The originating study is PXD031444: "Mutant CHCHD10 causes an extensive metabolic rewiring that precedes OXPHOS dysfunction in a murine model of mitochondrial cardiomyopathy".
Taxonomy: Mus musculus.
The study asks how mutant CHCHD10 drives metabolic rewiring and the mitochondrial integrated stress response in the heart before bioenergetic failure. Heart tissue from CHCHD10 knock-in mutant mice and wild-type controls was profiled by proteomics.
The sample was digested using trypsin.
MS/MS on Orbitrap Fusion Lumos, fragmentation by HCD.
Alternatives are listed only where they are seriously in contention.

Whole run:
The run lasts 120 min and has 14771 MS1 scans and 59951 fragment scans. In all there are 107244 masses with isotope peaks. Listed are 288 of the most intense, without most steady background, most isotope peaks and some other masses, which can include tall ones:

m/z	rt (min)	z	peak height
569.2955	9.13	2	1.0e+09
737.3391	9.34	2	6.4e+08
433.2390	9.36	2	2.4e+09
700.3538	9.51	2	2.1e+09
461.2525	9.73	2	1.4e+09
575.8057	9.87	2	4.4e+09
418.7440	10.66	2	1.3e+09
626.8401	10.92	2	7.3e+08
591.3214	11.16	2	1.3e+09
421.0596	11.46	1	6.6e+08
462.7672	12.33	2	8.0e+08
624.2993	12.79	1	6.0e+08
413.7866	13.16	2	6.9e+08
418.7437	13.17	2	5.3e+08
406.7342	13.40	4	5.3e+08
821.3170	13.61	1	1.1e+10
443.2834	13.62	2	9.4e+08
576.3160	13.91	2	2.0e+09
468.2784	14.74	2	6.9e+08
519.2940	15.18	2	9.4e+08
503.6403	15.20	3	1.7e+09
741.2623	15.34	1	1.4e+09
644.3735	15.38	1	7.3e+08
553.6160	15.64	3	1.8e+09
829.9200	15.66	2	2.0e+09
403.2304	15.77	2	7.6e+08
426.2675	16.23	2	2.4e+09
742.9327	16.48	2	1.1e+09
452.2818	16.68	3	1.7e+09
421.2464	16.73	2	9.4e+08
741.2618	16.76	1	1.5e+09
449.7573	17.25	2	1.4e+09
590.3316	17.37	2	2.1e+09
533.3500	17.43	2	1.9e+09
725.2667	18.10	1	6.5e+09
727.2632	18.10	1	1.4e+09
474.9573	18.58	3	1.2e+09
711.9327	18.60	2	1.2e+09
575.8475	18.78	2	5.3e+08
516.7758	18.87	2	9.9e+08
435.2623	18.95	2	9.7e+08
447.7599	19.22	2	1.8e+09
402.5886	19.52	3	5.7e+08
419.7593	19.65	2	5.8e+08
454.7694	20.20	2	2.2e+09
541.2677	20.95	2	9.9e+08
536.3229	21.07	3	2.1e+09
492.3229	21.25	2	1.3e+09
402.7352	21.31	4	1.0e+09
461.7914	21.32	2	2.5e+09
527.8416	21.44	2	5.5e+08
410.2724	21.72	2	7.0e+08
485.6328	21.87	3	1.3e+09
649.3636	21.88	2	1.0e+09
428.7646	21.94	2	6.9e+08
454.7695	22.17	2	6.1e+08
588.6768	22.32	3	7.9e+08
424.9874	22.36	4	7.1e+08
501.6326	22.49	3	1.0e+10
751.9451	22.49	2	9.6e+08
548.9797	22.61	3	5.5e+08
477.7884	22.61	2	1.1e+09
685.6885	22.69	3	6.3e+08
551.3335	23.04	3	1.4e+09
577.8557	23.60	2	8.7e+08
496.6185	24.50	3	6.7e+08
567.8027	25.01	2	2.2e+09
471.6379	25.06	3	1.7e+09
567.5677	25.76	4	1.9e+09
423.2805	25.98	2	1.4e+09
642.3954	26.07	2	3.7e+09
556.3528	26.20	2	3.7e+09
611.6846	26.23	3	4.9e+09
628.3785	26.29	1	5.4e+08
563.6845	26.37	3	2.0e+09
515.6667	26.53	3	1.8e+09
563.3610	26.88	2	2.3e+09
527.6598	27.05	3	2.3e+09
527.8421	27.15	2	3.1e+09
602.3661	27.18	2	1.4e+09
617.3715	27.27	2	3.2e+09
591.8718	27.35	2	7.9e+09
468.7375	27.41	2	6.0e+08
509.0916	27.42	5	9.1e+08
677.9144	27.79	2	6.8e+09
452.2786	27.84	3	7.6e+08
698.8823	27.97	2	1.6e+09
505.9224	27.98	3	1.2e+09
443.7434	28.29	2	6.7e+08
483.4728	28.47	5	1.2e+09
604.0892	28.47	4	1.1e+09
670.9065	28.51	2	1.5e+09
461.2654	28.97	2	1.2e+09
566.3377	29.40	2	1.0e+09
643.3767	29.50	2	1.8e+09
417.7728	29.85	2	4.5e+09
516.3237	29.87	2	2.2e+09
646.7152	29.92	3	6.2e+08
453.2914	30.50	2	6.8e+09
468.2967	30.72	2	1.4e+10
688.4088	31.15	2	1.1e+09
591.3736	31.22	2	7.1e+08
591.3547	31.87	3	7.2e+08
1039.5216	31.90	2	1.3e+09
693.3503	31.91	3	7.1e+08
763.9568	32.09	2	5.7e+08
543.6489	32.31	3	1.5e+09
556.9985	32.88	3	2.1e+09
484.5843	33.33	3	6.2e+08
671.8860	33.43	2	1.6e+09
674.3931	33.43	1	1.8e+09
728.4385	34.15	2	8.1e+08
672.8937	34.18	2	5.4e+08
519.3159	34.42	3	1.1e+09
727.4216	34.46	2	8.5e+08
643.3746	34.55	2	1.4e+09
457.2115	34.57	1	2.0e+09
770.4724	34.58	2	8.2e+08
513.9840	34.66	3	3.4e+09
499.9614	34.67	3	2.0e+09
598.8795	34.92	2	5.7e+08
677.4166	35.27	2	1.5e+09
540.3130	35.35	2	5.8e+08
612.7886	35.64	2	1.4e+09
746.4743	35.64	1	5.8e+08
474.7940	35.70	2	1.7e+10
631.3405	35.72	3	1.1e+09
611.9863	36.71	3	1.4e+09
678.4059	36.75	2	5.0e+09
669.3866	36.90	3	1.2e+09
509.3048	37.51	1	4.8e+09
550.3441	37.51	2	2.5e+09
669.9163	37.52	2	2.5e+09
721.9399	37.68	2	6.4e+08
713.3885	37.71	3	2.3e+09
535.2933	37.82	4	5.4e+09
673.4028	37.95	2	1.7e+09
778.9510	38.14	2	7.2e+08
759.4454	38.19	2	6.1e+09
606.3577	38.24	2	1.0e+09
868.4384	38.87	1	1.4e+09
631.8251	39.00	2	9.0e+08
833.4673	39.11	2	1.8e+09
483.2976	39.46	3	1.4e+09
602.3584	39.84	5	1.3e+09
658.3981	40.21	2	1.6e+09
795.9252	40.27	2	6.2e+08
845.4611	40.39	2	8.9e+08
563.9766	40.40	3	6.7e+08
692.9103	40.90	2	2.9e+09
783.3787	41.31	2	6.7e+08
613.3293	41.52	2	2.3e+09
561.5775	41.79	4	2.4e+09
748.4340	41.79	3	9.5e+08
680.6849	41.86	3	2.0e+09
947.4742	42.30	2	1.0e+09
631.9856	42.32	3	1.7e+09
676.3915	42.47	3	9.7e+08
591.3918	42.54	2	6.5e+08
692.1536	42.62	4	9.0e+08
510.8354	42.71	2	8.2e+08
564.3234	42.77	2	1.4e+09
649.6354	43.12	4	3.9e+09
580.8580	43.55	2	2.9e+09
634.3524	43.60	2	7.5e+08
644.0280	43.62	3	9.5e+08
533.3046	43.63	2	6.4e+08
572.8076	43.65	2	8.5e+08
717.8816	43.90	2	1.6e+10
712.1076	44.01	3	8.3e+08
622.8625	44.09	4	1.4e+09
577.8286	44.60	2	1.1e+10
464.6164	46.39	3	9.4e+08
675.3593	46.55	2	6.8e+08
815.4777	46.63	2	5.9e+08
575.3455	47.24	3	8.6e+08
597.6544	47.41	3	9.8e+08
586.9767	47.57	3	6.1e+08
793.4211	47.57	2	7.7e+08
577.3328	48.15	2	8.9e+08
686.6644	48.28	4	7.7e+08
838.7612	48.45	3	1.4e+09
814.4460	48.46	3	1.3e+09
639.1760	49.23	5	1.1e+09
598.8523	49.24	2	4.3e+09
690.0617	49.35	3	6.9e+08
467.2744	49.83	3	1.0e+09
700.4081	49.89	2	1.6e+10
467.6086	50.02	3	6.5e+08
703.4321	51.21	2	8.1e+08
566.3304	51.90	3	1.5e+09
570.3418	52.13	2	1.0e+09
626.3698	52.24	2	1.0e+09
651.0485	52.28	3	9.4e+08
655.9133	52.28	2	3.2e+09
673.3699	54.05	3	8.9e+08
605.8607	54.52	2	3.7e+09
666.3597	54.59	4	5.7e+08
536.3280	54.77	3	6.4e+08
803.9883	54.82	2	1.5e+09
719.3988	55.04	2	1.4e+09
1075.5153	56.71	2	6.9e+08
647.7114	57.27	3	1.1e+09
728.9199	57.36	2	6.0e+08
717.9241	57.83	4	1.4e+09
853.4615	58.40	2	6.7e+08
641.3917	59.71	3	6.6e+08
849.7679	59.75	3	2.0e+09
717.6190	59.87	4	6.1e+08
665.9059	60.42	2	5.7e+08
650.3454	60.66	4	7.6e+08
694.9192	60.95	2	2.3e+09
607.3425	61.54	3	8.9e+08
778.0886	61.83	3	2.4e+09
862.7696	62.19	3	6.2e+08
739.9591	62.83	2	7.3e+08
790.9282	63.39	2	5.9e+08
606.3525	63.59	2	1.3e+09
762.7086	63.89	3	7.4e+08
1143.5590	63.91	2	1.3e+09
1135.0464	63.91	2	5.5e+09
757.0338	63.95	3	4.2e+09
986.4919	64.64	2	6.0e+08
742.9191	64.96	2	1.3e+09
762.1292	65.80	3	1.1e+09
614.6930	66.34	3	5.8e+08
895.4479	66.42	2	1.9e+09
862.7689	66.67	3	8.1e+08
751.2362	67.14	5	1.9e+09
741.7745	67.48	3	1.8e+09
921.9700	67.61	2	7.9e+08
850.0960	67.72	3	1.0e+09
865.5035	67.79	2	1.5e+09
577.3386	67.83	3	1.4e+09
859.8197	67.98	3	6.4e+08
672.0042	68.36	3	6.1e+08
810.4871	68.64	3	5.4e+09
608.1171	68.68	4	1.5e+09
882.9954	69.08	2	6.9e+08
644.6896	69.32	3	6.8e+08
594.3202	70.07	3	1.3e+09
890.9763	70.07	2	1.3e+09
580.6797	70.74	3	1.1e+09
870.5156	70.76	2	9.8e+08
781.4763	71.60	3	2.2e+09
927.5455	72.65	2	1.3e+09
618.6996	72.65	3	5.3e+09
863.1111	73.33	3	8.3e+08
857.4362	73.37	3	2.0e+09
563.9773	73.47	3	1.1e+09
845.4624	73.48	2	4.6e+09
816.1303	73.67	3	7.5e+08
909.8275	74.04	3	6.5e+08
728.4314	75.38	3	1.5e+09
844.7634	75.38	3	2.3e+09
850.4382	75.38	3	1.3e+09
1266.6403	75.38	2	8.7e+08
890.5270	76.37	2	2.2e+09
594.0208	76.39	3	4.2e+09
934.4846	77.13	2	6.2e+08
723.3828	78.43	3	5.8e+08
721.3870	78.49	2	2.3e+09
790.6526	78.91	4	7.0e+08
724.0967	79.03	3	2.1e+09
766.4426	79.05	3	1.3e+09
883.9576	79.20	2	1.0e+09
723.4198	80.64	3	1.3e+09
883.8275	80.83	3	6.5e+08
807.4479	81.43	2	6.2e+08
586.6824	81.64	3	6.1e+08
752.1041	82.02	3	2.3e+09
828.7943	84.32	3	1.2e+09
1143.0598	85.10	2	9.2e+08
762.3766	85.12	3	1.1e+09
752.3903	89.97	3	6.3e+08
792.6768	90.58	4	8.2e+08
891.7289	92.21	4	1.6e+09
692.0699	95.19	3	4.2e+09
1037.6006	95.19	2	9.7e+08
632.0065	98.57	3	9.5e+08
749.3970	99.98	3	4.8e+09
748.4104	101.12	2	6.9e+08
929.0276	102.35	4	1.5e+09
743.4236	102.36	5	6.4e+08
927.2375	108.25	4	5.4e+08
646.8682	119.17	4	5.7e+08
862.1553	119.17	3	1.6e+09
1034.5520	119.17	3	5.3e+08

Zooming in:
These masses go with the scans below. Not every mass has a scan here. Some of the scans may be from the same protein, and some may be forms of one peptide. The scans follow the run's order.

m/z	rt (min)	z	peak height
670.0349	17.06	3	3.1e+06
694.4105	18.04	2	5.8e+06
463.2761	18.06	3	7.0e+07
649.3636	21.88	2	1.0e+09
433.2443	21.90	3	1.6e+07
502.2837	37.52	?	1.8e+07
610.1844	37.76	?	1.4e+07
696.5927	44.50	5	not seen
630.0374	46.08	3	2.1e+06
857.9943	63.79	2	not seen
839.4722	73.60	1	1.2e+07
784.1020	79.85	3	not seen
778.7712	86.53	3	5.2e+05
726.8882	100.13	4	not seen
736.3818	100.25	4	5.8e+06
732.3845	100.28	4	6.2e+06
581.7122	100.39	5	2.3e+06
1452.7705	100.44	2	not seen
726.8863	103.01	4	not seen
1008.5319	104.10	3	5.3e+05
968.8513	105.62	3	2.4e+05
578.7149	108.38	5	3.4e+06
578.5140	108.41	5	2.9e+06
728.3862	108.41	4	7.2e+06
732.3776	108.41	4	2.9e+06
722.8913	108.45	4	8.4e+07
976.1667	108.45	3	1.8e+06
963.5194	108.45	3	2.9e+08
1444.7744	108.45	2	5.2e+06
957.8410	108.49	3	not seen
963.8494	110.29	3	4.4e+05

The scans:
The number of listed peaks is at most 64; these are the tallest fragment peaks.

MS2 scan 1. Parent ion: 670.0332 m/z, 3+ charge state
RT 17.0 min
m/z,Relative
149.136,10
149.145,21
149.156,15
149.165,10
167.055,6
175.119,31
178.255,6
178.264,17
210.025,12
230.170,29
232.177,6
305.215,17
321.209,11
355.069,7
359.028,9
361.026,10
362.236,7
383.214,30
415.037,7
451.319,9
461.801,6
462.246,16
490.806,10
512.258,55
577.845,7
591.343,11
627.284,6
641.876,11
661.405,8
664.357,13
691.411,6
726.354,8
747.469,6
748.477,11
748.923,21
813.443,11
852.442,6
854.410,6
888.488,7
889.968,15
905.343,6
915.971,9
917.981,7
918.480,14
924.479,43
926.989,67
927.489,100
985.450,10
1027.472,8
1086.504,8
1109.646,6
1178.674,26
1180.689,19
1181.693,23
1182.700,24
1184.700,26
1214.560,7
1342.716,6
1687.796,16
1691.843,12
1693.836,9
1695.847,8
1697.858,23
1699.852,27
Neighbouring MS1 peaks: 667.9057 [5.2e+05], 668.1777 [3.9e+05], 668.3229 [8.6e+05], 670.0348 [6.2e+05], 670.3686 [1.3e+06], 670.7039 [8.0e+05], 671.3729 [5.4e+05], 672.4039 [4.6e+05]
Peak annotations:
y1	175.119
cleaved tag	305.215
b1	362.236
y3	383.214
b3++	461.801
y4	512.258
b5++	577.845
y5	627.284
b6++	641.876
precursor-NH3+++	664.357
b7++	691.411
y6	726.354
b8++	748.923
b9++	813.443
y7	854.410
y8	985.450
y9	1086.504
y10	1214.560
Suggested sequence: (+304.21)-GK(+304.21)QTMQVDEHAR (99%)
Source protein: 3-ketoacyl-CoA thiolase, mitochondrial (Acaa2, Q8BWT1)

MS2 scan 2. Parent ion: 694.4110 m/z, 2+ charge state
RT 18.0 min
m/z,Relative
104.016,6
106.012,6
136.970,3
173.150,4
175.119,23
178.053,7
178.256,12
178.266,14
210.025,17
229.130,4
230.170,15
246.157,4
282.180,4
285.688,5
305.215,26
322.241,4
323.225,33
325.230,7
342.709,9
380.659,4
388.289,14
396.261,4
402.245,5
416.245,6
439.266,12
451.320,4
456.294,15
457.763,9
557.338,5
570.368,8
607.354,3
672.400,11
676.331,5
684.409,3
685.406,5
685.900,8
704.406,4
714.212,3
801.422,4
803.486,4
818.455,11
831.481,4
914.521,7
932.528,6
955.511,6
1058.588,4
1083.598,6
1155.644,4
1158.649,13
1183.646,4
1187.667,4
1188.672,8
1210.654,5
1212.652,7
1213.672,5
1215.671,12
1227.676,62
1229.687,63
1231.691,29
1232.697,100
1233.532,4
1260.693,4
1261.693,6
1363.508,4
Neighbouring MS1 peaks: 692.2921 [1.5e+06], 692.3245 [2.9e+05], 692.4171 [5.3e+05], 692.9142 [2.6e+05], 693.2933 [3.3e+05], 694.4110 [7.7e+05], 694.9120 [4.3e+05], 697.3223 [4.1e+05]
Peak annotations:
y1	175.119
y2-NH3	229.130
y2	246.157
int(PLA)	282.180
cleaved tag	305.215
b4++	416.245
y4-NH3	439.266
y4	456.294
b5-H2O++	457.763
y5	557.338
b2	570.368
b8++	607.354
b3	684.409
precursor-H2O++	685.406
precursor-NH3++	685.900
y6	704.406
y7-NH3	801.422
a4	803.486
y7	818.455
b4	831.481
b5-H2O	914.521
b5	932.528
y8	955.511
Suggested sequence: K(+304.21)HNFTPLAR (55%) or (+304.21)-KHNFTPLAR (40%)
Source protein: 3-ketoacyl-CoA thiolase, mitochondrial (Acaa2, Q8BWT1)

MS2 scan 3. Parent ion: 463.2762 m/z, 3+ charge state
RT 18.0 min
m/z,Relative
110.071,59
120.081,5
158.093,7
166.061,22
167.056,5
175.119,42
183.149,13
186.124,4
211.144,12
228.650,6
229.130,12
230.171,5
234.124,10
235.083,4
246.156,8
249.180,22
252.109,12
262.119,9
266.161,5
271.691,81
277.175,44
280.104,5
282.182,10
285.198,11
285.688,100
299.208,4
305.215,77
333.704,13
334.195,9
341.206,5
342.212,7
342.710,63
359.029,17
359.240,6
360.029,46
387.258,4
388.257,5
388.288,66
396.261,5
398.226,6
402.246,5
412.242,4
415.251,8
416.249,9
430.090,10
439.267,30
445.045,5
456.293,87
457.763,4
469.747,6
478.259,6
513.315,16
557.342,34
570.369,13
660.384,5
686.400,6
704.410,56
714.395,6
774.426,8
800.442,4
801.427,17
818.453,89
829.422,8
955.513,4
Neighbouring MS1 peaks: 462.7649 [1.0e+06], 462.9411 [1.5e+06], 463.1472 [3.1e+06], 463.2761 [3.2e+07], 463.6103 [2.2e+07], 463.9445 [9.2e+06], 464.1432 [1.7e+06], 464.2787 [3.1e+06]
Peak annotations:
Imm-H	110.071
Imm-F	120.081
y1-NH3	158.093
y1	175.119
int(PL-CO)	183.149
int(PL)	211.144
y4++	228.650
y2-NH3	229.130
int(NF-CO)	234.124
y2	246.156
int(HN)	252.109
int(NF)	262.119
b2-NH3++	277.175
int(PLA)	282.182
b2++	285.688
cleaved tag	305.215
b3-H2O++	333.704
b3-NH3++	334.195
y3-NH3	342.212
b3++	342.710
y3	359.240
b4++	416.249
y4-NH3	439.267
y4	456.293
b5-H2O++	457.763
y8-NH3++	469.747
y8++	478.259
y5	557.342
b2	570.369
y6-H2O	686.400
y6	704.410
y7-H2O	800.442
y7-NH3	801.427
y7	818.453
y8	955.513
Suggested sequence: (+304.21)-KHNFTPLAR (65%) or K(+304.21)HNFTPLAR (30%)
Source protein: 3-ketoacyl-CoA thiolase, mitochondrial (Acaa2, Q8BWT1)

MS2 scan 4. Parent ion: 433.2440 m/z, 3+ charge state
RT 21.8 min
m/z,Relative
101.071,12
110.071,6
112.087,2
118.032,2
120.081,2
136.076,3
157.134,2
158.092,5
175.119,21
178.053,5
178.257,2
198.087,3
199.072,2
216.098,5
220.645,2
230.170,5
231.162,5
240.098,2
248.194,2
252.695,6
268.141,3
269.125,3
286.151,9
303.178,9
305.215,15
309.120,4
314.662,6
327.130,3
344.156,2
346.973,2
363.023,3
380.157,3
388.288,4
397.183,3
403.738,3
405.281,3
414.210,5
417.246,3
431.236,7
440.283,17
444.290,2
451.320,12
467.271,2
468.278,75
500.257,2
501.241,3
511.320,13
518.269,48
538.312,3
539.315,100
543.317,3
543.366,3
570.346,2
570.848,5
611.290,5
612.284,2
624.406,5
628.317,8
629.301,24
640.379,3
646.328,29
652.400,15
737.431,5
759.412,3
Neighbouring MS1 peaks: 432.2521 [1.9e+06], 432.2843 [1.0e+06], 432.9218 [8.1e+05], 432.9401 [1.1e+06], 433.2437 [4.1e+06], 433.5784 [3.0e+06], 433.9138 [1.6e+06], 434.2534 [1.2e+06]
Peak annotations:
Imm-Q	101.071
Imm-R-NH3	112.087
Imm-Y	136.076
y1-NH3	158.092
y1	175.119
int(QS-H2O)	198.087
int(QS)	216.098
y2-NH3	286.151
y2	303.178
cleaved tag	305.215
y5-H2O++	314.662
int(QSQ)	344.156
y3-NH3	414.210
y3	431.236
a1	440.283
b1	468.278
y4-H2O	500.257
y4-NH3	501.241
a2	511.320
y4	518.269
b2	539.315
a3	624.406
y5-H2O	628.317
y5-NH3	629.301
y5	646.328
b3	652.400
y6	759.412
Suggested sequence: (+304.21)-YALQSQQR (99%)
Source protein: 3-ketoacyl-CoA thiolase, mitochondrial (Acaa2, Q8BWT1)

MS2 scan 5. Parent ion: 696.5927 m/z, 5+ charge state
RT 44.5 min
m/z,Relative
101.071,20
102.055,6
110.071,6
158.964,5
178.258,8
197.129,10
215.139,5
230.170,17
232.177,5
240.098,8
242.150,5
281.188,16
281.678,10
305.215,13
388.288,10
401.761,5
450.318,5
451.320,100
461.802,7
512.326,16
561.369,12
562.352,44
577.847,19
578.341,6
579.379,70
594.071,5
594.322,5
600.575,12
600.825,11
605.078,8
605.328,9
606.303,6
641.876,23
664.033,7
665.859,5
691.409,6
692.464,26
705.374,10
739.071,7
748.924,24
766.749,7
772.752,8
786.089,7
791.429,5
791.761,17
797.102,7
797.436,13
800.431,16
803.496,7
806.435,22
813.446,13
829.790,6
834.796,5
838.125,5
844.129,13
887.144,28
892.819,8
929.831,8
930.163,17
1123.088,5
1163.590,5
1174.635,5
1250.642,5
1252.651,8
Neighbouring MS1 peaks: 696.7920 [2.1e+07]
Compared with scan 1, this peptide measures about 1470.85 Da heavier. Shared peaks include scan 1's b3++, b5++, b6++, b7++, b8++ and b9++.
Peak annotations:
Imm-Q	101.071
Imm-E	102.055
Imm-H	110.071
int(TL-H2O)	197.129
int(TL)	215.139
int(QL)	242.150
y2-NH3++	281.678
cleaved tag	305.215
y1	451.320
b3++	461.802
b4++	512.326
y2-H2O	561.369
y2-NH3	562.352
b5++	577.847
y2	579.379
b6++	641.876
b12+++	664.033
b7++	691.409
y3	692.464
b14+++	739.071
b8++	748.924
b15+++	772.752
y4-NH3	803.496
b16+++	806.435
b9++	813.446
b17+++	844.129
b18+++	887.144
b19+++	929.831
b19+++ 13C	930.163
Suggested sequence: (+304.21)-GK(+304.21)QTMQVDEHARPQTTLEQLQK(+304.21) (99%)
Source protein: 3-ketoacyl-CoA thiolase, mitochondrial (Acaa2, Q8BWT1)

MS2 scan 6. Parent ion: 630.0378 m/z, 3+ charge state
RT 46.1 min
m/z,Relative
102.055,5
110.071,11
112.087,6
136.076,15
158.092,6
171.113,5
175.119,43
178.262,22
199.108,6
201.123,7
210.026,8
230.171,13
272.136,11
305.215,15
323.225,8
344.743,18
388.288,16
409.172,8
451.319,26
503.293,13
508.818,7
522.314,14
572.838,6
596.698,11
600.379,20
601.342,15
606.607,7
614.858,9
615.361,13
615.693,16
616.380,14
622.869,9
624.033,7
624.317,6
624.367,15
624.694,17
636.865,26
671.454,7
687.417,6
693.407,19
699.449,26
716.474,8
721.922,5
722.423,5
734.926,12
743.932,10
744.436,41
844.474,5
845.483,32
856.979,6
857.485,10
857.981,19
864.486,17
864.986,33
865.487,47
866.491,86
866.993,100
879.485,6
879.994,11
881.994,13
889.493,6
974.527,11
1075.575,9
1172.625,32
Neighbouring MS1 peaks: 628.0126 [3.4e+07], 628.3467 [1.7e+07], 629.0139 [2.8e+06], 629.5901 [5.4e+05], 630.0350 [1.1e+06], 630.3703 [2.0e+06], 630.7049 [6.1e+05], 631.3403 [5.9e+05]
Peak annotations:
Imm-E	102.055
Imm-R-NH3	112.087
y1-NH3	158.092
y1	175.119
y2-NH3	272.136
cleaved tag	305.215
y4	503.293
b7++	522.314
b8++	572.838
b3-NH3	600.379
b9++	601.342
y5	616.380
precursor-H2O+++	624.033
precursor-NH3+++	624.367
b10++	636.865
y6	687.417
b11++	693.407
b4-NH3	699.449
b4	716.474
b12-H2O++	734.926
b12++	743.932
y7	744.436
y8	845.483
y9	974.527
y10	1075.575
y11	1172.625
Suggested sequence: (+304.21)-RVGVPTETGALTLNR (99%)
Source protein: 3-ketoacyl-CoA thiolase, mitochondrial (Acaa2, Q8BWT1)

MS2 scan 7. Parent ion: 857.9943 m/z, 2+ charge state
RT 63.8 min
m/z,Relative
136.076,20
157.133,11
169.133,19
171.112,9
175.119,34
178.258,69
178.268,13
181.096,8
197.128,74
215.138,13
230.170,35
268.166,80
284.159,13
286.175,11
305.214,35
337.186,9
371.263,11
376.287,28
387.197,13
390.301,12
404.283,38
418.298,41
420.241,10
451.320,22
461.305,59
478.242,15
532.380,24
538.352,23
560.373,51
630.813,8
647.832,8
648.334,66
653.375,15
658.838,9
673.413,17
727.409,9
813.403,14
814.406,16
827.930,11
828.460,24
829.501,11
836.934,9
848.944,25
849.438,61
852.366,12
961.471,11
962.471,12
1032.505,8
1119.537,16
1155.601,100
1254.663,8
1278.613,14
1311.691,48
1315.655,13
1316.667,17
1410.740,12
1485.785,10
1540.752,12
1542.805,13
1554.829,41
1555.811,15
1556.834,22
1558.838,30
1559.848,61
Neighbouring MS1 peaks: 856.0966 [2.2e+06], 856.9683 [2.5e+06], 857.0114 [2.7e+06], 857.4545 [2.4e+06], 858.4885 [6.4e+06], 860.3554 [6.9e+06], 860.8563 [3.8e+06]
Peak annotations:
y1	175.119
int(ALT-H2O)	268.166
int(ALT)	286.175
cleaved tag	305.214
a1	376.287
b1	404.283
b2	461.305
a3	532.380
b3	560.373
y13-NH3++	647.832
y7	727.409
y8	828.460
y11	1155.601
y12	1254.663
y13	1311.691
Suggested sequence: (+304.21)-VGVPTETGALTLN(-17.03)R (35%) or anything else (65%)
Source protein: 3-ketoacyl-CoA thiolase, mitochondrial (Acaa2, Q8BWT1), if the peptide is right

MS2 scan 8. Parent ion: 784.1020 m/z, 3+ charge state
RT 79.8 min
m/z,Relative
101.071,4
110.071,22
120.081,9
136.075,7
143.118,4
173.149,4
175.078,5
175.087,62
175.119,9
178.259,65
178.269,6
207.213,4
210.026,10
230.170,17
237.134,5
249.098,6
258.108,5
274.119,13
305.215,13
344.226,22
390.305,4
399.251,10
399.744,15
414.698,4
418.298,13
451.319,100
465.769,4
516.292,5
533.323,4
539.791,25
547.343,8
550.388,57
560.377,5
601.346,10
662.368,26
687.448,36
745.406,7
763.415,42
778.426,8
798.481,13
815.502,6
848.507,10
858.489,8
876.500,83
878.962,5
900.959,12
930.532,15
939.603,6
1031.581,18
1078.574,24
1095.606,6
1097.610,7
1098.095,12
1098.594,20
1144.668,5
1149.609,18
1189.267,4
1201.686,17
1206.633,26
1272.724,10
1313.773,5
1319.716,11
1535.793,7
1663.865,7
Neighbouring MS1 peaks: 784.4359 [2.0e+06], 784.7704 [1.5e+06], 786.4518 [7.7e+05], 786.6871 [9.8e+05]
Peak annotations:
Imm-Q	101.071
Imm-H	110.071
int(HV)	237.134
int(W(+15.99)A)	274.119
cleaved tag	305.215
y3++	344.226
a1	390.305
y4-NH3++	399.744
b1	418.298
y1	451.319
y5++	465.769
y6++	516.292
b2	547.343
y2	550.388
y8++	601.346
b3	662.368
y3	687.448
b4-H2O	745.406
b4	763.415
precursor-NH3+++	778.426
y4-NH3	798.481
y4	815.502
a5	848.507
b5-H2O	858.489
b5	876.500
b13++	900.959
y5	930.532
y6	1031.581
b6	1078.574
y7	1144.668
b7	1149.609
y8	1201.686
b8	1206.633
y9	1272.724
b9	1319.716
b11	1535.793
Suggested sequence: (+304.21)-LEDTLW(+15.99)AGLTDQHVK(+304.21) (90%)
Source protein: 3-ketoacyl-CoA thiolase, mitochondrial (Acaa2, Q8BWT1)

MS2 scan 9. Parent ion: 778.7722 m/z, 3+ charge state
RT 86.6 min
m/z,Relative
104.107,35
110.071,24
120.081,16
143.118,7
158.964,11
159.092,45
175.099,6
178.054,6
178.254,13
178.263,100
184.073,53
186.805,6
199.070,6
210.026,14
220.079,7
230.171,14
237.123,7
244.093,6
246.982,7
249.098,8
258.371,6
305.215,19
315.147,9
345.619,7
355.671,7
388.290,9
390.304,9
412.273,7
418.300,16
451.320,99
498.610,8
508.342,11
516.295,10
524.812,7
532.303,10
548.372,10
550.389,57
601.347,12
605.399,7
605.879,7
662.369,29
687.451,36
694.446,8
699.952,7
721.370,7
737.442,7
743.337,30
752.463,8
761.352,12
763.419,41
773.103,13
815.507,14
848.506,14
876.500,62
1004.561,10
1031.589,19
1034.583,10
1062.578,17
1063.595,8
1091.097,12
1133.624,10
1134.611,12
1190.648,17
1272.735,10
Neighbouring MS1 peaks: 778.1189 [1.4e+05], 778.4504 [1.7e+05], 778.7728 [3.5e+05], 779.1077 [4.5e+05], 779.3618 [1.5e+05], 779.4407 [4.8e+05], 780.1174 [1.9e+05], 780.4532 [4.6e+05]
Relative to scan 8, this peptide measures about 15.99 Da lighter. The peaks in common include that scan's y1, y2, y3, y4, y6, y6++, y8++ and y9. Shifted by that mass: scan 8's b6 to 1062.578, b7 to 1133.624, b8 to 1190.648.
Peak annotations:
Imm-H	110.071
Imm-W	159.092
int(DQ)	244.093
cleaved tag	305.215
int(WAG)	315.147
a1	390.304
b1	418.300
y1	451.320
y6++	516.295
y2	550.389
y8++	601.347
b3	662.369
y3	687.451
b4	763.419
precursor-NH3+++	773.103
y4	815.507
a5	848.506
b5	876.500
y6	1031.589
a6	1034.583
b6	1062.578
b7	1133.624
b8	1190.648
y9	1272.735
Suggested sequence: (+304.21)-LEDTLWAGLTDQHVK(+304.21) (99%)
Source protein: 3-ketoacyl-CoA thiolase, mitochondrial (Acaa2, Q8BWT1)

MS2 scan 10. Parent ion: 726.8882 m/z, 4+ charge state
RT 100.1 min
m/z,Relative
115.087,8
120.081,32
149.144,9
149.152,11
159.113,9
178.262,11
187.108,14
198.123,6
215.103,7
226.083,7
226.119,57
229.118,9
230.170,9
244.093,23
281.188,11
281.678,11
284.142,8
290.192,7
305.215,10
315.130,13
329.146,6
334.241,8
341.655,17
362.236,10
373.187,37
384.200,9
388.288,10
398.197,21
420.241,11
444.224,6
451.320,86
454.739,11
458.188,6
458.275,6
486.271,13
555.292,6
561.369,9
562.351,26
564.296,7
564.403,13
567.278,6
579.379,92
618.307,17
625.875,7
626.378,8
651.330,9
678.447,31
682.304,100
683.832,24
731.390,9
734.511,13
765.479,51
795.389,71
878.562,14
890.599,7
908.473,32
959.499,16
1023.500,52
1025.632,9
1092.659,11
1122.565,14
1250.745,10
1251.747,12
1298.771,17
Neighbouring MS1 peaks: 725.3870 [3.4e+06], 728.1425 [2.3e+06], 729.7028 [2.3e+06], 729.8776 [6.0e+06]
Peak annotations:
Imm-F	120.081
int(SV-CO)	159.113
int(SV)	187.108
int(PQ-CO)	198.123
int(DV)	215.103
int(NE-H2O)	226.083
int(PQ)	226.119
int(DL)	229.118
int(NE)	244.093
y2-NH3++	281.678
y2++	290.192
cleaved tag	305.215
int(NEA)	315.130
int(DVN)	329.146
int(PQF)	373.187
b1	420.241
int(FAPQ)	444.224
y1	451.320
int(DVNE)	458.188
int(PQFL)	486.271
y2-H2O	561.369
y2-NH3	562.351
b2	567.278
y2	579.379
b3-CH4SO	618.307
y8++	625.875
y8++ 13C	626.378
y3	678.447
b3	682.304
b4-CH4SO	731.390
y4	765.479
b4	795.389
y5	878.562
b5	908.473
b6-CH4SO	959.499
b6	1023.500
y6	1025.632
b7	1122.565
y8	1250.745
y8 13C	1251.747
Suggested sequence: (+304.21)-DM(+15.99)DLIDVNEAFAPQFLSVQK(+304.21) (99%)
Source protein: 3-ketoacyl-CoA thiolase, mitochondrial (Acaa2, Q8BWT1)

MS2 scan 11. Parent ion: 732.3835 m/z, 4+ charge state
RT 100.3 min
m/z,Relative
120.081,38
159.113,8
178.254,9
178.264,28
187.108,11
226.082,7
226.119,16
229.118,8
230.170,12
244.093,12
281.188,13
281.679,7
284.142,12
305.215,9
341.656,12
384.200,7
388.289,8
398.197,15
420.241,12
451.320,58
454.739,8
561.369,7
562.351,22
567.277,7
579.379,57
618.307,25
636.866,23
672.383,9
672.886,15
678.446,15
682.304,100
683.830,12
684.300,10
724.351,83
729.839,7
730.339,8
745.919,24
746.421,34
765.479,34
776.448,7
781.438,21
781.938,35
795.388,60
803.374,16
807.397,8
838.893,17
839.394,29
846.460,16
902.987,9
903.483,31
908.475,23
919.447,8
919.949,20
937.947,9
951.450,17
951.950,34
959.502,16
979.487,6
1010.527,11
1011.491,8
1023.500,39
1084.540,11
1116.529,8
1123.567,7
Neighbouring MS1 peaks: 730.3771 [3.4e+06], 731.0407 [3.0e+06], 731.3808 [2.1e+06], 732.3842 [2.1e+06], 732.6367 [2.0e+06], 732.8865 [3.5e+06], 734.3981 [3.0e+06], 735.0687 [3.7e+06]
Peak annotations: none
Suggested sequence: no confident match

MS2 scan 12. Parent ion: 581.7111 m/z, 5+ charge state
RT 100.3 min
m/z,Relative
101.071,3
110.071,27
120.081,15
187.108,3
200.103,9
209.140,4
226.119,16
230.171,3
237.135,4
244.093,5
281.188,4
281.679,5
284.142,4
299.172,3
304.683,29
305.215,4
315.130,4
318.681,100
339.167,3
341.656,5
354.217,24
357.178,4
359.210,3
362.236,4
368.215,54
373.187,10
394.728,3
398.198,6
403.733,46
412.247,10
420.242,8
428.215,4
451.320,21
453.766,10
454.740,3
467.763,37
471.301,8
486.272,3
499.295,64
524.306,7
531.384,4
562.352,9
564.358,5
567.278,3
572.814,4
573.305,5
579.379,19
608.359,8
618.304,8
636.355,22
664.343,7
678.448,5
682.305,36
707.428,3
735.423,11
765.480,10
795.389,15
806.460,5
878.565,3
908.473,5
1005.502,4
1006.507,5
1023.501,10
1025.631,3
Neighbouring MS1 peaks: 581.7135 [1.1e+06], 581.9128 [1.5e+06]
Same neutral mass as scan 10, at another charge and at about the same time. Recurring here: scan 10's b5, b6, y1, y2, y3, y4, y5 and y6.
Peak annotations:
Imm-Q	101.071
Imm-F	120.081
y2-NH3++	281.679
cleaved tag	305.215
int(NEA)	315.130
int(PQF)	373.187
b1	420.242
y1	451.320
int(PQFL)	486.272
y2-NH3	562.352
b2	567.278
int(PQFLS)	573.305
y2	579.379
b3-CH4SO	618.304
y3	678.448
b3	682.305
y4	765.480
b4	795.389
y5	878.565
b5	908.473
b6	1023.501
y6	1025.631
Suggested sequence: (+304.21)-DM(+15.99)DLIDVNEAFAPQFLSVQK(+304.21) (99%)
Source protein: 3-ketoacyl-CoA thiolase, mitochondrial (Acaa2, Q8BWT1)

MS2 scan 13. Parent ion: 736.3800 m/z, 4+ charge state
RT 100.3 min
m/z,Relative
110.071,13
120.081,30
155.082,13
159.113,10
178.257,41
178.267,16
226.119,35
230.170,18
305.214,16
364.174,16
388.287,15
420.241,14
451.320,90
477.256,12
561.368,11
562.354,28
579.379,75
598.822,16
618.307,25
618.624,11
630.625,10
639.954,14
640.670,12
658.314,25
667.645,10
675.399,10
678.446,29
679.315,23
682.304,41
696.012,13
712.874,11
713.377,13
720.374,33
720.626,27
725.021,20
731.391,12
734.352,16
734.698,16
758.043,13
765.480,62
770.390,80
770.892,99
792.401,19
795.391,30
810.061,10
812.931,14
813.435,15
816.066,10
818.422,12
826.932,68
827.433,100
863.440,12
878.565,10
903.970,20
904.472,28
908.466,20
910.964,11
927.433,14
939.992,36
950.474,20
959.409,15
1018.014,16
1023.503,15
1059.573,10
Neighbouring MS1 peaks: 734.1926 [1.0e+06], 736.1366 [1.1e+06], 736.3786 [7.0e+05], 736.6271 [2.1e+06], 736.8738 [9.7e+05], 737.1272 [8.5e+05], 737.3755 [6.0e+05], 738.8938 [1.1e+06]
Compared with scan 10, the neutral mass is about 37.97 Da heavier. Recurring here: that scan's b4, b5, b6, y1, y2, y3, y4 and y5.
Peak annotations:
Imm-F	120.081
cleaved tag	305.214
b1	420.241
y1	451.320
y2-H2O	561.368
y2-NH3	562.354
y2	579.379
b3-CH4SO	618.307
y3	678.446
b3	682.304
precursor-CH4SO++++	720.374
precursor-CH4SO++++ 13C	720.626
b4-CH4SO	731.391
y4	765.480
b4	795.391
y5	878.565
b5	908.466
y13++	910.964
y15++	1018.014
b6	1023.503
Suggested sequence: (+304.21)-DM(+15.99)DLIDVNEAFAPQFLSVQK(+304.21) and a potassium ion in place of a proton (+37.956 Da), position not fixed by the fragments (90%)
Source protein: 3-ketoacyl-CoA thiolase, mitochondrial (Acaa2, Q8BWT1)

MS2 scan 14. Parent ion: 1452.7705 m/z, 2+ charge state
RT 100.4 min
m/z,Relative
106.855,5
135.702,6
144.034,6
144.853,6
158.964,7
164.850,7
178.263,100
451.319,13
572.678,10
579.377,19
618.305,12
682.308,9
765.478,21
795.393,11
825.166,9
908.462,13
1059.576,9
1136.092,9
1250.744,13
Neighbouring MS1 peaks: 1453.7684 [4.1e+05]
Same neutral mass as scan 10, at another charge and at about the same time. Shared peaks include scan 10's b3, b4, b5, y1, y2, y4 and y8.
Peak annotations:
y1	451.319
y2	579.377
b3-CH4SO	618.305
b3	682.308
y4	765.478
b4	795.393
b5	908.462
y8	1250.744
Suggested sequence: (+304.21)-DM(+15.99)DLIDVNEAFAPQFLSVQK(+304.21) (90%)
Source protein: 3-ketoacyl-CoA thiolase, mitochondrial (Acaa2, Q8BWT1)

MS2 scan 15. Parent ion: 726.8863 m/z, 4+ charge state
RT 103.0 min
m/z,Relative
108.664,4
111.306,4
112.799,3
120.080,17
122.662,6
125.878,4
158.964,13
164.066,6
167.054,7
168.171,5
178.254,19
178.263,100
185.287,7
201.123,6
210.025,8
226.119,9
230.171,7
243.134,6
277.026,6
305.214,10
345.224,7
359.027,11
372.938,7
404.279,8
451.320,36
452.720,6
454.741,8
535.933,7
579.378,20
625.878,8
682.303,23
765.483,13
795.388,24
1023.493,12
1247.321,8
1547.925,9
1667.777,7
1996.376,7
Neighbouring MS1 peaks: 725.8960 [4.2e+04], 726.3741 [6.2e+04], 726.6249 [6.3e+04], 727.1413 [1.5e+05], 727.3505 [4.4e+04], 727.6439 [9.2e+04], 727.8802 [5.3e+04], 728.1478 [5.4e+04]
Same neutral mass as scan 12, at another charge, but 3 min later. Shared peaks include that scan's b3, b4, b6, y1, y2 and y4.
Peak annotations:
Imm-F	120.080
cleaved tag	305.214
y1	451.320
y2	579.378
y8++	625.878
b3	682.303
y4	765.483
b4	795.388
b6	1023.493
Suggested sequence: (+304.21)-DM(+15.99)DLIDVNEAFAPQFLSVQK(+304.21) (90%)
Source protein: 3-ketoacyl-CoA thiolase, mitochondrial (Acaa2, Q8BWT1)

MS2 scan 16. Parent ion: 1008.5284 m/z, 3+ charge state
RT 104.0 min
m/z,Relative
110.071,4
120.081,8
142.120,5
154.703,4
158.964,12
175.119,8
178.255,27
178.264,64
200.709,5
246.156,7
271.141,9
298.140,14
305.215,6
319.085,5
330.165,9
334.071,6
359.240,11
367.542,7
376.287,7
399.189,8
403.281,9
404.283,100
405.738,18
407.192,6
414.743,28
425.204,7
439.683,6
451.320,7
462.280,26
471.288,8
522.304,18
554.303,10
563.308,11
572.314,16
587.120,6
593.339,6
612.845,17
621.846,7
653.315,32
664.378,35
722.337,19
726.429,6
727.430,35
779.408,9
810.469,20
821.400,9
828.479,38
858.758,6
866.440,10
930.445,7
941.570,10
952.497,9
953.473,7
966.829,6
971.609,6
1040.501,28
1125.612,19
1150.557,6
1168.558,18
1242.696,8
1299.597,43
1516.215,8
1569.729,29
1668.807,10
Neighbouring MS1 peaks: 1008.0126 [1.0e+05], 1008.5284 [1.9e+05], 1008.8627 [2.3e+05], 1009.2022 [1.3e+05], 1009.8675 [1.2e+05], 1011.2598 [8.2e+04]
Peak annotations:
y1	175.119
y2	246.156
int(VGN)	271.141
cleaved tag	305.215
int(TID)	330.165
y3	359.240
a1	376.287
b1	404.283
y8-NH3++	425.204
y4	522.304
y5	593.339
int(PPETID)	653.315
y6	664.378
b4	727.430
y7	779.408
b5-H2O	810.469
b5	828.479
y8	866.440
b6	941.570
y9	953.473
y10	1040.501
b8-H2O	1125.612
y11-H2O	1150.557
y11	1168.558
b9	1242.696
y12	1299.597
y15	1569.729
y16	1668.807
Suggested sequence: (+304.21)-VPPETIDSVIVGNVMQSSSDAAYLAR (99%)
Source protein: 3-ketoacyl-CoA thiolase, mitochondrial (Acaa2, Q8BWT1)

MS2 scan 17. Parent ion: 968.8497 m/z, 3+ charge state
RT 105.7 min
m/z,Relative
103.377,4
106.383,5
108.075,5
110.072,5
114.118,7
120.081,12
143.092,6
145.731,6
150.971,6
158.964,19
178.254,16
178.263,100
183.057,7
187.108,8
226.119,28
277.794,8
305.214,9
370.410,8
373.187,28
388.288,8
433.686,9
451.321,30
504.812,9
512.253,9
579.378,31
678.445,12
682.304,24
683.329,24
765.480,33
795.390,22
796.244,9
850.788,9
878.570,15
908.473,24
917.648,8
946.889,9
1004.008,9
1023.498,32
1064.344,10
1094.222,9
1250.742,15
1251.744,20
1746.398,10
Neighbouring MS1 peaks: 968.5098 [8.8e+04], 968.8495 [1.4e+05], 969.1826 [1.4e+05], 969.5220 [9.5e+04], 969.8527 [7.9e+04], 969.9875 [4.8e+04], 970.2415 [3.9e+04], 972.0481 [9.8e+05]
The same neutral mass as scan 14, in a different charge state, but 5 min later. Recurring here: that scan's b3, b4, b5, y1, y2, y4 and y8.
Peak annotations:
Imm-F	120.081
cleaved tag	305.214
int(PQF)	373.187
y1	451.321
y6-NH3++	504.812
y2	579.378
y3	678.445
b3	682.304
y4	765.480
b4	795.390
y5	878.570
b5	908.473
b6	1023.498
y8	1250.742
y8 13C	1251.744
Suggested sequence: (+304.21)-DM(+15.99)DLIDVNEAFAPQFLSVQK(+304.21) (99%)
Source protein: 3-ketoacyl-CoA thiolase, mitochondrial (Acaa2, Q8BWT1)

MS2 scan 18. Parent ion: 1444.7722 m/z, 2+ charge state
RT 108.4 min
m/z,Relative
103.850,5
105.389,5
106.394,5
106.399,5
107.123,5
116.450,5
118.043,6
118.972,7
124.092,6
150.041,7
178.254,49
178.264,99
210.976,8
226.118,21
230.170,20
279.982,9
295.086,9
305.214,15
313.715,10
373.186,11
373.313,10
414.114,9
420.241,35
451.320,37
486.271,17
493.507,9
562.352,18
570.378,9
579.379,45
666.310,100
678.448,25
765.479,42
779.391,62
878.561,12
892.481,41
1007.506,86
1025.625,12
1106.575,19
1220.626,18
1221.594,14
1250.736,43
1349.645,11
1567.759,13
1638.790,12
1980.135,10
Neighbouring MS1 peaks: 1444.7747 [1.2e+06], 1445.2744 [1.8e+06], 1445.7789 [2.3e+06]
Relative to scan 15, the neutral mass is about 15.99 Da lighter. The peaks in common include scan 15's y1, y2 and y4. Shifted by that mass: scan 15's b3 to 666.310, b4 to 779.391, b6 to 1007.506.
Peak annotations:
int(PQ)	226.118
cleaved tag	305.214
int(PQF)	373.186
b1	420.241
y1	451.320
int(PQFL)	486.271
y2-NH3	562.352
y2	579.379
b3	666.310
y3	678.448
y4	765.479
b4	779.391
y5	878.561
b5	892.481
b6	1007.506
y6	1025.625
b7	1106.575
b8	1220.626
y8	1250.736
b9	1349.645
b11	1567.759
b12	1638.790
Suggested sequence: (+304.21)-DMDLIDVNEAFAPQFLSVQK(+304.21) (99%)
Source protein: 3-ketoacyl-CoA thiolase, mitochondrial (Acaa2, Q8BWT1)

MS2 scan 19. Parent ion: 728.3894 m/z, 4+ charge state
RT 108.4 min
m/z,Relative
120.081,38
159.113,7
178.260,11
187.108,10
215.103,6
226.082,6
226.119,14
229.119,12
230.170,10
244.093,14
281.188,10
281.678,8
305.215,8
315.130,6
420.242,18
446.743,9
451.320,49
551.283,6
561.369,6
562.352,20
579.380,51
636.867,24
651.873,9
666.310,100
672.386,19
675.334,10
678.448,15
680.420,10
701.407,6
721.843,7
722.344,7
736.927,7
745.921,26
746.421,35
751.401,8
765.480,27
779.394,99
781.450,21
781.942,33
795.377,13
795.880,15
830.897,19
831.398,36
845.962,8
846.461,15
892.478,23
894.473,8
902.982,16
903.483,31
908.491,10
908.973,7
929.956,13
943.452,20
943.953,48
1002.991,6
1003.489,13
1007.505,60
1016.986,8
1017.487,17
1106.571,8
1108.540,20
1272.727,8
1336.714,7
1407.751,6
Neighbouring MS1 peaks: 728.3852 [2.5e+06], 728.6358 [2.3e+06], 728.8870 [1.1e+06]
Peak annotations: none
Suggested sequence: unassigned

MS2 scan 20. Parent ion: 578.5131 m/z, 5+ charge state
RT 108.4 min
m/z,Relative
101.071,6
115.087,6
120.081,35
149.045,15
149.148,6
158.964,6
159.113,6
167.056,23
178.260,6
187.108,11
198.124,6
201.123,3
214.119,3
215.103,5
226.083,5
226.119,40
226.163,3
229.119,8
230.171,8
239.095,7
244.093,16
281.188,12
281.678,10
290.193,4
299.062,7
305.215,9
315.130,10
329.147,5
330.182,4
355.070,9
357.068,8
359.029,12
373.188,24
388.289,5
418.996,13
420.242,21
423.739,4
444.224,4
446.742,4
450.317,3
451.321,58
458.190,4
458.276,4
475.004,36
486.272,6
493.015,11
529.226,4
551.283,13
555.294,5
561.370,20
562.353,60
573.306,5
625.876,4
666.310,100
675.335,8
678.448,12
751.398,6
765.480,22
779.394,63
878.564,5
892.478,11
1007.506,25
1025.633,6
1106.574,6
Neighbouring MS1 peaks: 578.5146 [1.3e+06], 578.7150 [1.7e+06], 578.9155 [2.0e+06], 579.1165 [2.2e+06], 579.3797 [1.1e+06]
The same neutral mass as scan 18, in a different charge state and at about the same time. The peaks in common include that scan's b5, b6, b7, y1, y3, y4, y5 and y6.
Peak annotations:
Imm-Q	101.071
Imm-F	120.081
int(SV-CO)	159.113
int(SV)	187.108
int(PQ-CO)	198.124
int(LS)	201.123
int(VN)	214.119
int(DV)	215.103
int(NE-H2O)	226.083
int(PQ)	226.119
y1++	226.163
int(DL)	229.119
int(NE)	244.093
y2-NH3++	281.678
y2++	290.193
cleaved tag	305.215
int(NEA)	315.130
int(DVN)	329.147
int(PQF)	373.188
b1	420.242
int(FAPQ)	444.224
y1	451.321
int(DVNE)	458.190
int(PQFL)	486.272
b2	551.283
y2-H2O	561.370
y2-NH3	562.353
int(PQFLS)	573.306
y8++	625.876
b3	666.310
y3	678.448
a4	751.398
y4	765.480
b4	779.394
y5	878.564
b5	892.478
b6	1007.506
y6	1025.633
b7	1106.574
Suggested sequence: (+304.21)-DMDLIDVNEAFAPQFLSVQK(+304.21) (99%)
Source protein: 3-ketoacyl-CoA thiolase, mitochondrial (Acaa2, Q8BWT1)

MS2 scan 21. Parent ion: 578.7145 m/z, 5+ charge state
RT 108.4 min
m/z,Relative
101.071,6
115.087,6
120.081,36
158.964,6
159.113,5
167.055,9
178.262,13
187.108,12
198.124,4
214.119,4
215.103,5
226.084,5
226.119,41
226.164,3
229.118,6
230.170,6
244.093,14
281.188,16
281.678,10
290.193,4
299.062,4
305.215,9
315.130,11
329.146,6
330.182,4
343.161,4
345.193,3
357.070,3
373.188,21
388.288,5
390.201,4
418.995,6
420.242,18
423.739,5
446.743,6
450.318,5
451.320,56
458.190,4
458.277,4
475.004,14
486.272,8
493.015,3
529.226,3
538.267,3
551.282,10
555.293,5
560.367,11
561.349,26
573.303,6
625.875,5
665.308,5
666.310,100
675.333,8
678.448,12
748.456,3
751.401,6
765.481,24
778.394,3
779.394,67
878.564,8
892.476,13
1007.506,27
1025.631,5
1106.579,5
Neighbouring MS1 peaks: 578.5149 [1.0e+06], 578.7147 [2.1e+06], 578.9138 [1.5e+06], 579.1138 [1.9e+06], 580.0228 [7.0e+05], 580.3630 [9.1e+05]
Peak annotations:
Imm-Q	101.071
Imm-F	120.081
int(SV-CO)	159.113
int(SV)	187.108
int(PQ-CO)	198.124
int(VN)	214.119
int(DV)	215.103
int(NE-H2O)	226.084
int(PQ)	226.119
y1++	226.164
int(DL)	229.118
int(NE)	244.093
y2-NH3++	281.678
y2++	290.193
cleaved tag	305.215
int(NEA)	315.130
int(DVN)	329.146
int(VNE)	343.161
int(PQF)	373.188
b1	420.242
y1	451.320
int(DVNE)	458.190
int(PQFL)	486.272
b2	551.282
int(PQFLS)	573.303
y8++	625.875
b3	666.310
y3	678.448
y4-NH3	748.456
a4	751.401
y4	765.481
b4	779.394
y5	878.564
b5	892.476
b6	1007.506
y6	1025.631
b7	1106.579
Suggested sequence: (+304.21)-DMDLIDVNEAFAPQFLSVQK(+304.21) as its M+1 isotope (99%)
Source protein: 3-ketoacyl-CoA thiolase, mitochondrial (Acaa2, Q8BWT1)

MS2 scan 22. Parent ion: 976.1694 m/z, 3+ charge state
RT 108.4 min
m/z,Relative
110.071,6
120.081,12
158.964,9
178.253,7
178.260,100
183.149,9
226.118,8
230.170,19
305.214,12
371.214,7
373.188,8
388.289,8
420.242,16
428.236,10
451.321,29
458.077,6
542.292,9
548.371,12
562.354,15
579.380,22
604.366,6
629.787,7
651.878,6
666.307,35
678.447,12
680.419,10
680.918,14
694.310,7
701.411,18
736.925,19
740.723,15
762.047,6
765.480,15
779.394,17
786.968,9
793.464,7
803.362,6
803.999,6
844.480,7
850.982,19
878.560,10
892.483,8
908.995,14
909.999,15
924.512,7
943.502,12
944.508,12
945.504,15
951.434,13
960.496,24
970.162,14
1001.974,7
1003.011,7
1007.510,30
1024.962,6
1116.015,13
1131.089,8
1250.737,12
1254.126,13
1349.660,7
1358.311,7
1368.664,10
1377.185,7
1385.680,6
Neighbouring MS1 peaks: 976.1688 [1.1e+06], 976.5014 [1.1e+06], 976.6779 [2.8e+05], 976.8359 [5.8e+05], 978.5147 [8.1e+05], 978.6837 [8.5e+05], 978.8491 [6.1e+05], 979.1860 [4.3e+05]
Relative to scan 13, this peptide measures about 16.00 Da lighter. Recurring here: that scan's b1, y1, y2, y3, y4 and y5. Shifted by that mass: that scan's b3 to 666.307, b4 to 779.394, b6 to 1007.510.
Peak annotations:
Imm-F	120.081
cleaved tag	305.214
int(PQF)	373.188
b1	420.242
y1	451.321
y2-NH3	562.354
y2	579.380
b3	666.307
y3	678.447
y4	765.480
b4	779.394
y5	878.560
b5	892.483
y14++	960.496
precursor-H2O+++	970.162
b6	1007.510
y17++	1131.089
y8	1250.737
y19++	1254.126
Suggested sequence: (+304.21)-DMDLIDVNEAFAPQFLSVQK(+304.21), carrying a potassium ion in place of a proton (+37.956 Da) at an undetermined site (90%)
Source protein: 3-ketoacyl-CoA thiolase, mitochondrial (Acaa2, Q8BWT1)

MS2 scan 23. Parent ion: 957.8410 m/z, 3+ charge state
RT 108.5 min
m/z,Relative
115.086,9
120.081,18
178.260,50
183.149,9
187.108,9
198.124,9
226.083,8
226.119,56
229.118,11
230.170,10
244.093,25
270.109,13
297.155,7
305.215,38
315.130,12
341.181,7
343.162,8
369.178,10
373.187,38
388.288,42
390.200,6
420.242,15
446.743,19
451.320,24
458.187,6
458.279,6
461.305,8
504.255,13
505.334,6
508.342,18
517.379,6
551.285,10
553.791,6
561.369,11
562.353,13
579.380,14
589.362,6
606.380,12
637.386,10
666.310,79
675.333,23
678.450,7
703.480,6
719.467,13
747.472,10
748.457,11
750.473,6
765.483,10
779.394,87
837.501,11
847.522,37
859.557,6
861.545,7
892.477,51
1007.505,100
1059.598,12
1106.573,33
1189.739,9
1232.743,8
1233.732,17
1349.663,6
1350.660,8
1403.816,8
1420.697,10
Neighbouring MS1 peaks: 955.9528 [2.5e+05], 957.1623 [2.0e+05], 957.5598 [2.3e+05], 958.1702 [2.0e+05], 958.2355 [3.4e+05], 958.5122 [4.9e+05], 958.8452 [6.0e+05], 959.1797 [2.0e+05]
Peak annotations: none
Suggested sequence: no confident match

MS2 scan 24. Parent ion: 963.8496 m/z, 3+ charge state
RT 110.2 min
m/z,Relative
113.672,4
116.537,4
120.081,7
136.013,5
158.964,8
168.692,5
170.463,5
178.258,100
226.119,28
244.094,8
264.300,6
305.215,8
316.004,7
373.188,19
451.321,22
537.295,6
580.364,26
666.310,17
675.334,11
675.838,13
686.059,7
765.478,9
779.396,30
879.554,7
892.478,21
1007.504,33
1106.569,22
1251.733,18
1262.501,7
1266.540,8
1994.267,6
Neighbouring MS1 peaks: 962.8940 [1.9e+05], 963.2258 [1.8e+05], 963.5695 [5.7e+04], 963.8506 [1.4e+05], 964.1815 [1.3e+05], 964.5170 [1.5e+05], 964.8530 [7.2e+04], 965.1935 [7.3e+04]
Against scan 18, the neutral mass is about 1.00 Da heavier. Shared peaks include that scan's b3, b4, b5, b6, b7 and y1. Moved by the same mass: that scan's y2 to 580.364, y5 to 879.554, y8 to 1251.733.
Peak annotations:
Imm-F	120.081
int(PQ)	226.119
int(NE)	244.094
cleaved tag	305.215
int(PQF)	373.188
y1	451.321
y2	580.364
b3	666.310
b4	779.396
y5	879.554
b5	892.478
b6	1007.504
b7	1106.569
y8	1251.733
Suggested sequence: (+304.21)-DMDLIDVNEAFAPQFLSVQ(+0.98)K(+304.21) (85%) or anything else (15%)
Source protein: 3-ketoacyl-CoA thiolase, mitochondrial (Acaa2, Q8BWT1)

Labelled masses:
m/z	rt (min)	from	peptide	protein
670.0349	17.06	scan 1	(+304.21)-GK(+304.21)QTMQVDEHAR	Acaa2
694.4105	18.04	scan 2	K(+304.21)HNFTPLAR (site uncertain)	Acaa2
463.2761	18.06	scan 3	(+304.21)-KHNFTPLAR (site uncertain)	Acaa2
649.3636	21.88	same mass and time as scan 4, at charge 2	(+304.21)-YALQSQQR	Acaa2
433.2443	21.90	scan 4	(+304.21)-YALQSQQR	Acaa2
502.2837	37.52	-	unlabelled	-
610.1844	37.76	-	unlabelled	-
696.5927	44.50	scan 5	(+304.21)-GK(+304.21)QTMQVDEHARPQTTLEQLQK(+304.21)	Acaa2
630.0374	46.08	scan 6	(+304.21)-RVGVPTETGALTLNR	Acaa2
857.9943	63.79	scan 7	(+304.21)-VGVPTETGALTLN(-17.03)R (only a guess)	Acaa2, if the peptide is right
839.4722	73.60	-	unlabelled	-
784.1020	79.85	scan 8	(+304.21)-LEDTLW(+15.99)AGLTDQHVK(+304.21)	Acaa2
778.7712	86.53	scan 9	(+304.21)-LEDTLWAGLTDQHVK(+304.21)	Acaa2
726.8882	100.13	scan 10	(+304.21)-DM(+15.99)DLIDVNEAFAPQFLSVQK(+304.21)	Acaa2
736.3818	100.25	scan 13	(+304.21)-DM(+15.99)DLIDVNEAFAPQFLSVQK(+304.21) with a potassium ion in place of a proton (+37.956 Da); the site is not settled	Acaa2
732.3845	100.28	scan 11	unlabelled	-
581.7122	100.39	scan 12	(+304.21)-DM(+15.99)DLIDVNEAFAPQFLSVQK(+304.21)	Acaa2
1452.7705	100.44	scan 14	(+304.21)-DM(+15.99)DLIDVNEAFAPQFLSVQK(+304.21)	Acaa2
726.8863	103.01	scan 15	(+304.21)-DM(+15.99)DLIDVNEAFAPQFLSVQK(+304.21)	Acaa2
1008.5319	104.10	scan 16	(+304.21)-VPPETIDSVIVGNVMQSSSDAAYLAR	Acaa2
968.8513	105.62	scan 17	(+304.21)-DM(+15.99)DLIDVNEAFAPQFLSVQK(+304.21)	Acaa2
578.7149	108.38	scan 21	(+304.21)-DMDLIDVNEAFAPQFLSVQK(+304.21) as its M+1 isotope	Acaa2
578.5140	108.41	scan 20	(+304.21)-DMDLIDVNEAFAPQFLSVQK(+304.21)	Acaa2
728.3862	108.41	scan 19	unlabelled	-
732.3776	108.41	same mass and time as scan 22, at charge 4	(+304.21)-DMDLIDVNEAFAPQFLSVQK(+304.21), carrying a potassium ion in place of a proton (+37.956 Da) at an undetermined site	Acaa2
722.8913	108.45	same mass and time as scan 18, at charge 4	(+304.21)-DMDLIDVNEAFAPQFLSVQK(+304.21)	Acaa2
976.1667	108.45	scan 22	(+304.21)-DMDLIDVNEAFAPQFLSVQK(+304.21) with a potassium ion in place of a proton (+37.956 Da) (unlocalised)	Acaa2
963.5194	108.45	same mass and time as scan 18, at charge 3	(+304.21)-DMDLIDVNEAFAPQFLSVQK(+304.21)	Acaa2
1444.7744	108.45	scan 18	(+304.21)-DMDLIDVNEAFAPQFLSVQK(+304.21)	Acaa2
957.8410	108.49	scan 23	unlabelled	-
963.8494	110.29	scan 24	(+304.21)-DMDLIDVNEAFAPQFLSVQ(+0.98)K(+304.21)	Acaa2

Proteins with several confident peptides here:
- Scans 1, 2, 3, 4, 5, 6, 8, 9, 10, 12, 13, 14, 15, 16, 17, 18, 20, 21, 22 and 24: 8 peptides of 3-ketoacyl-CoA thiolase, mitochondrial (Acaa2, Q8BWT1). These scans cover residues 46-71, 76-90, 144-158, 182-189, 213-234, 270-278 and 313-332 of its 397 residues. Scan 7 may belong here too.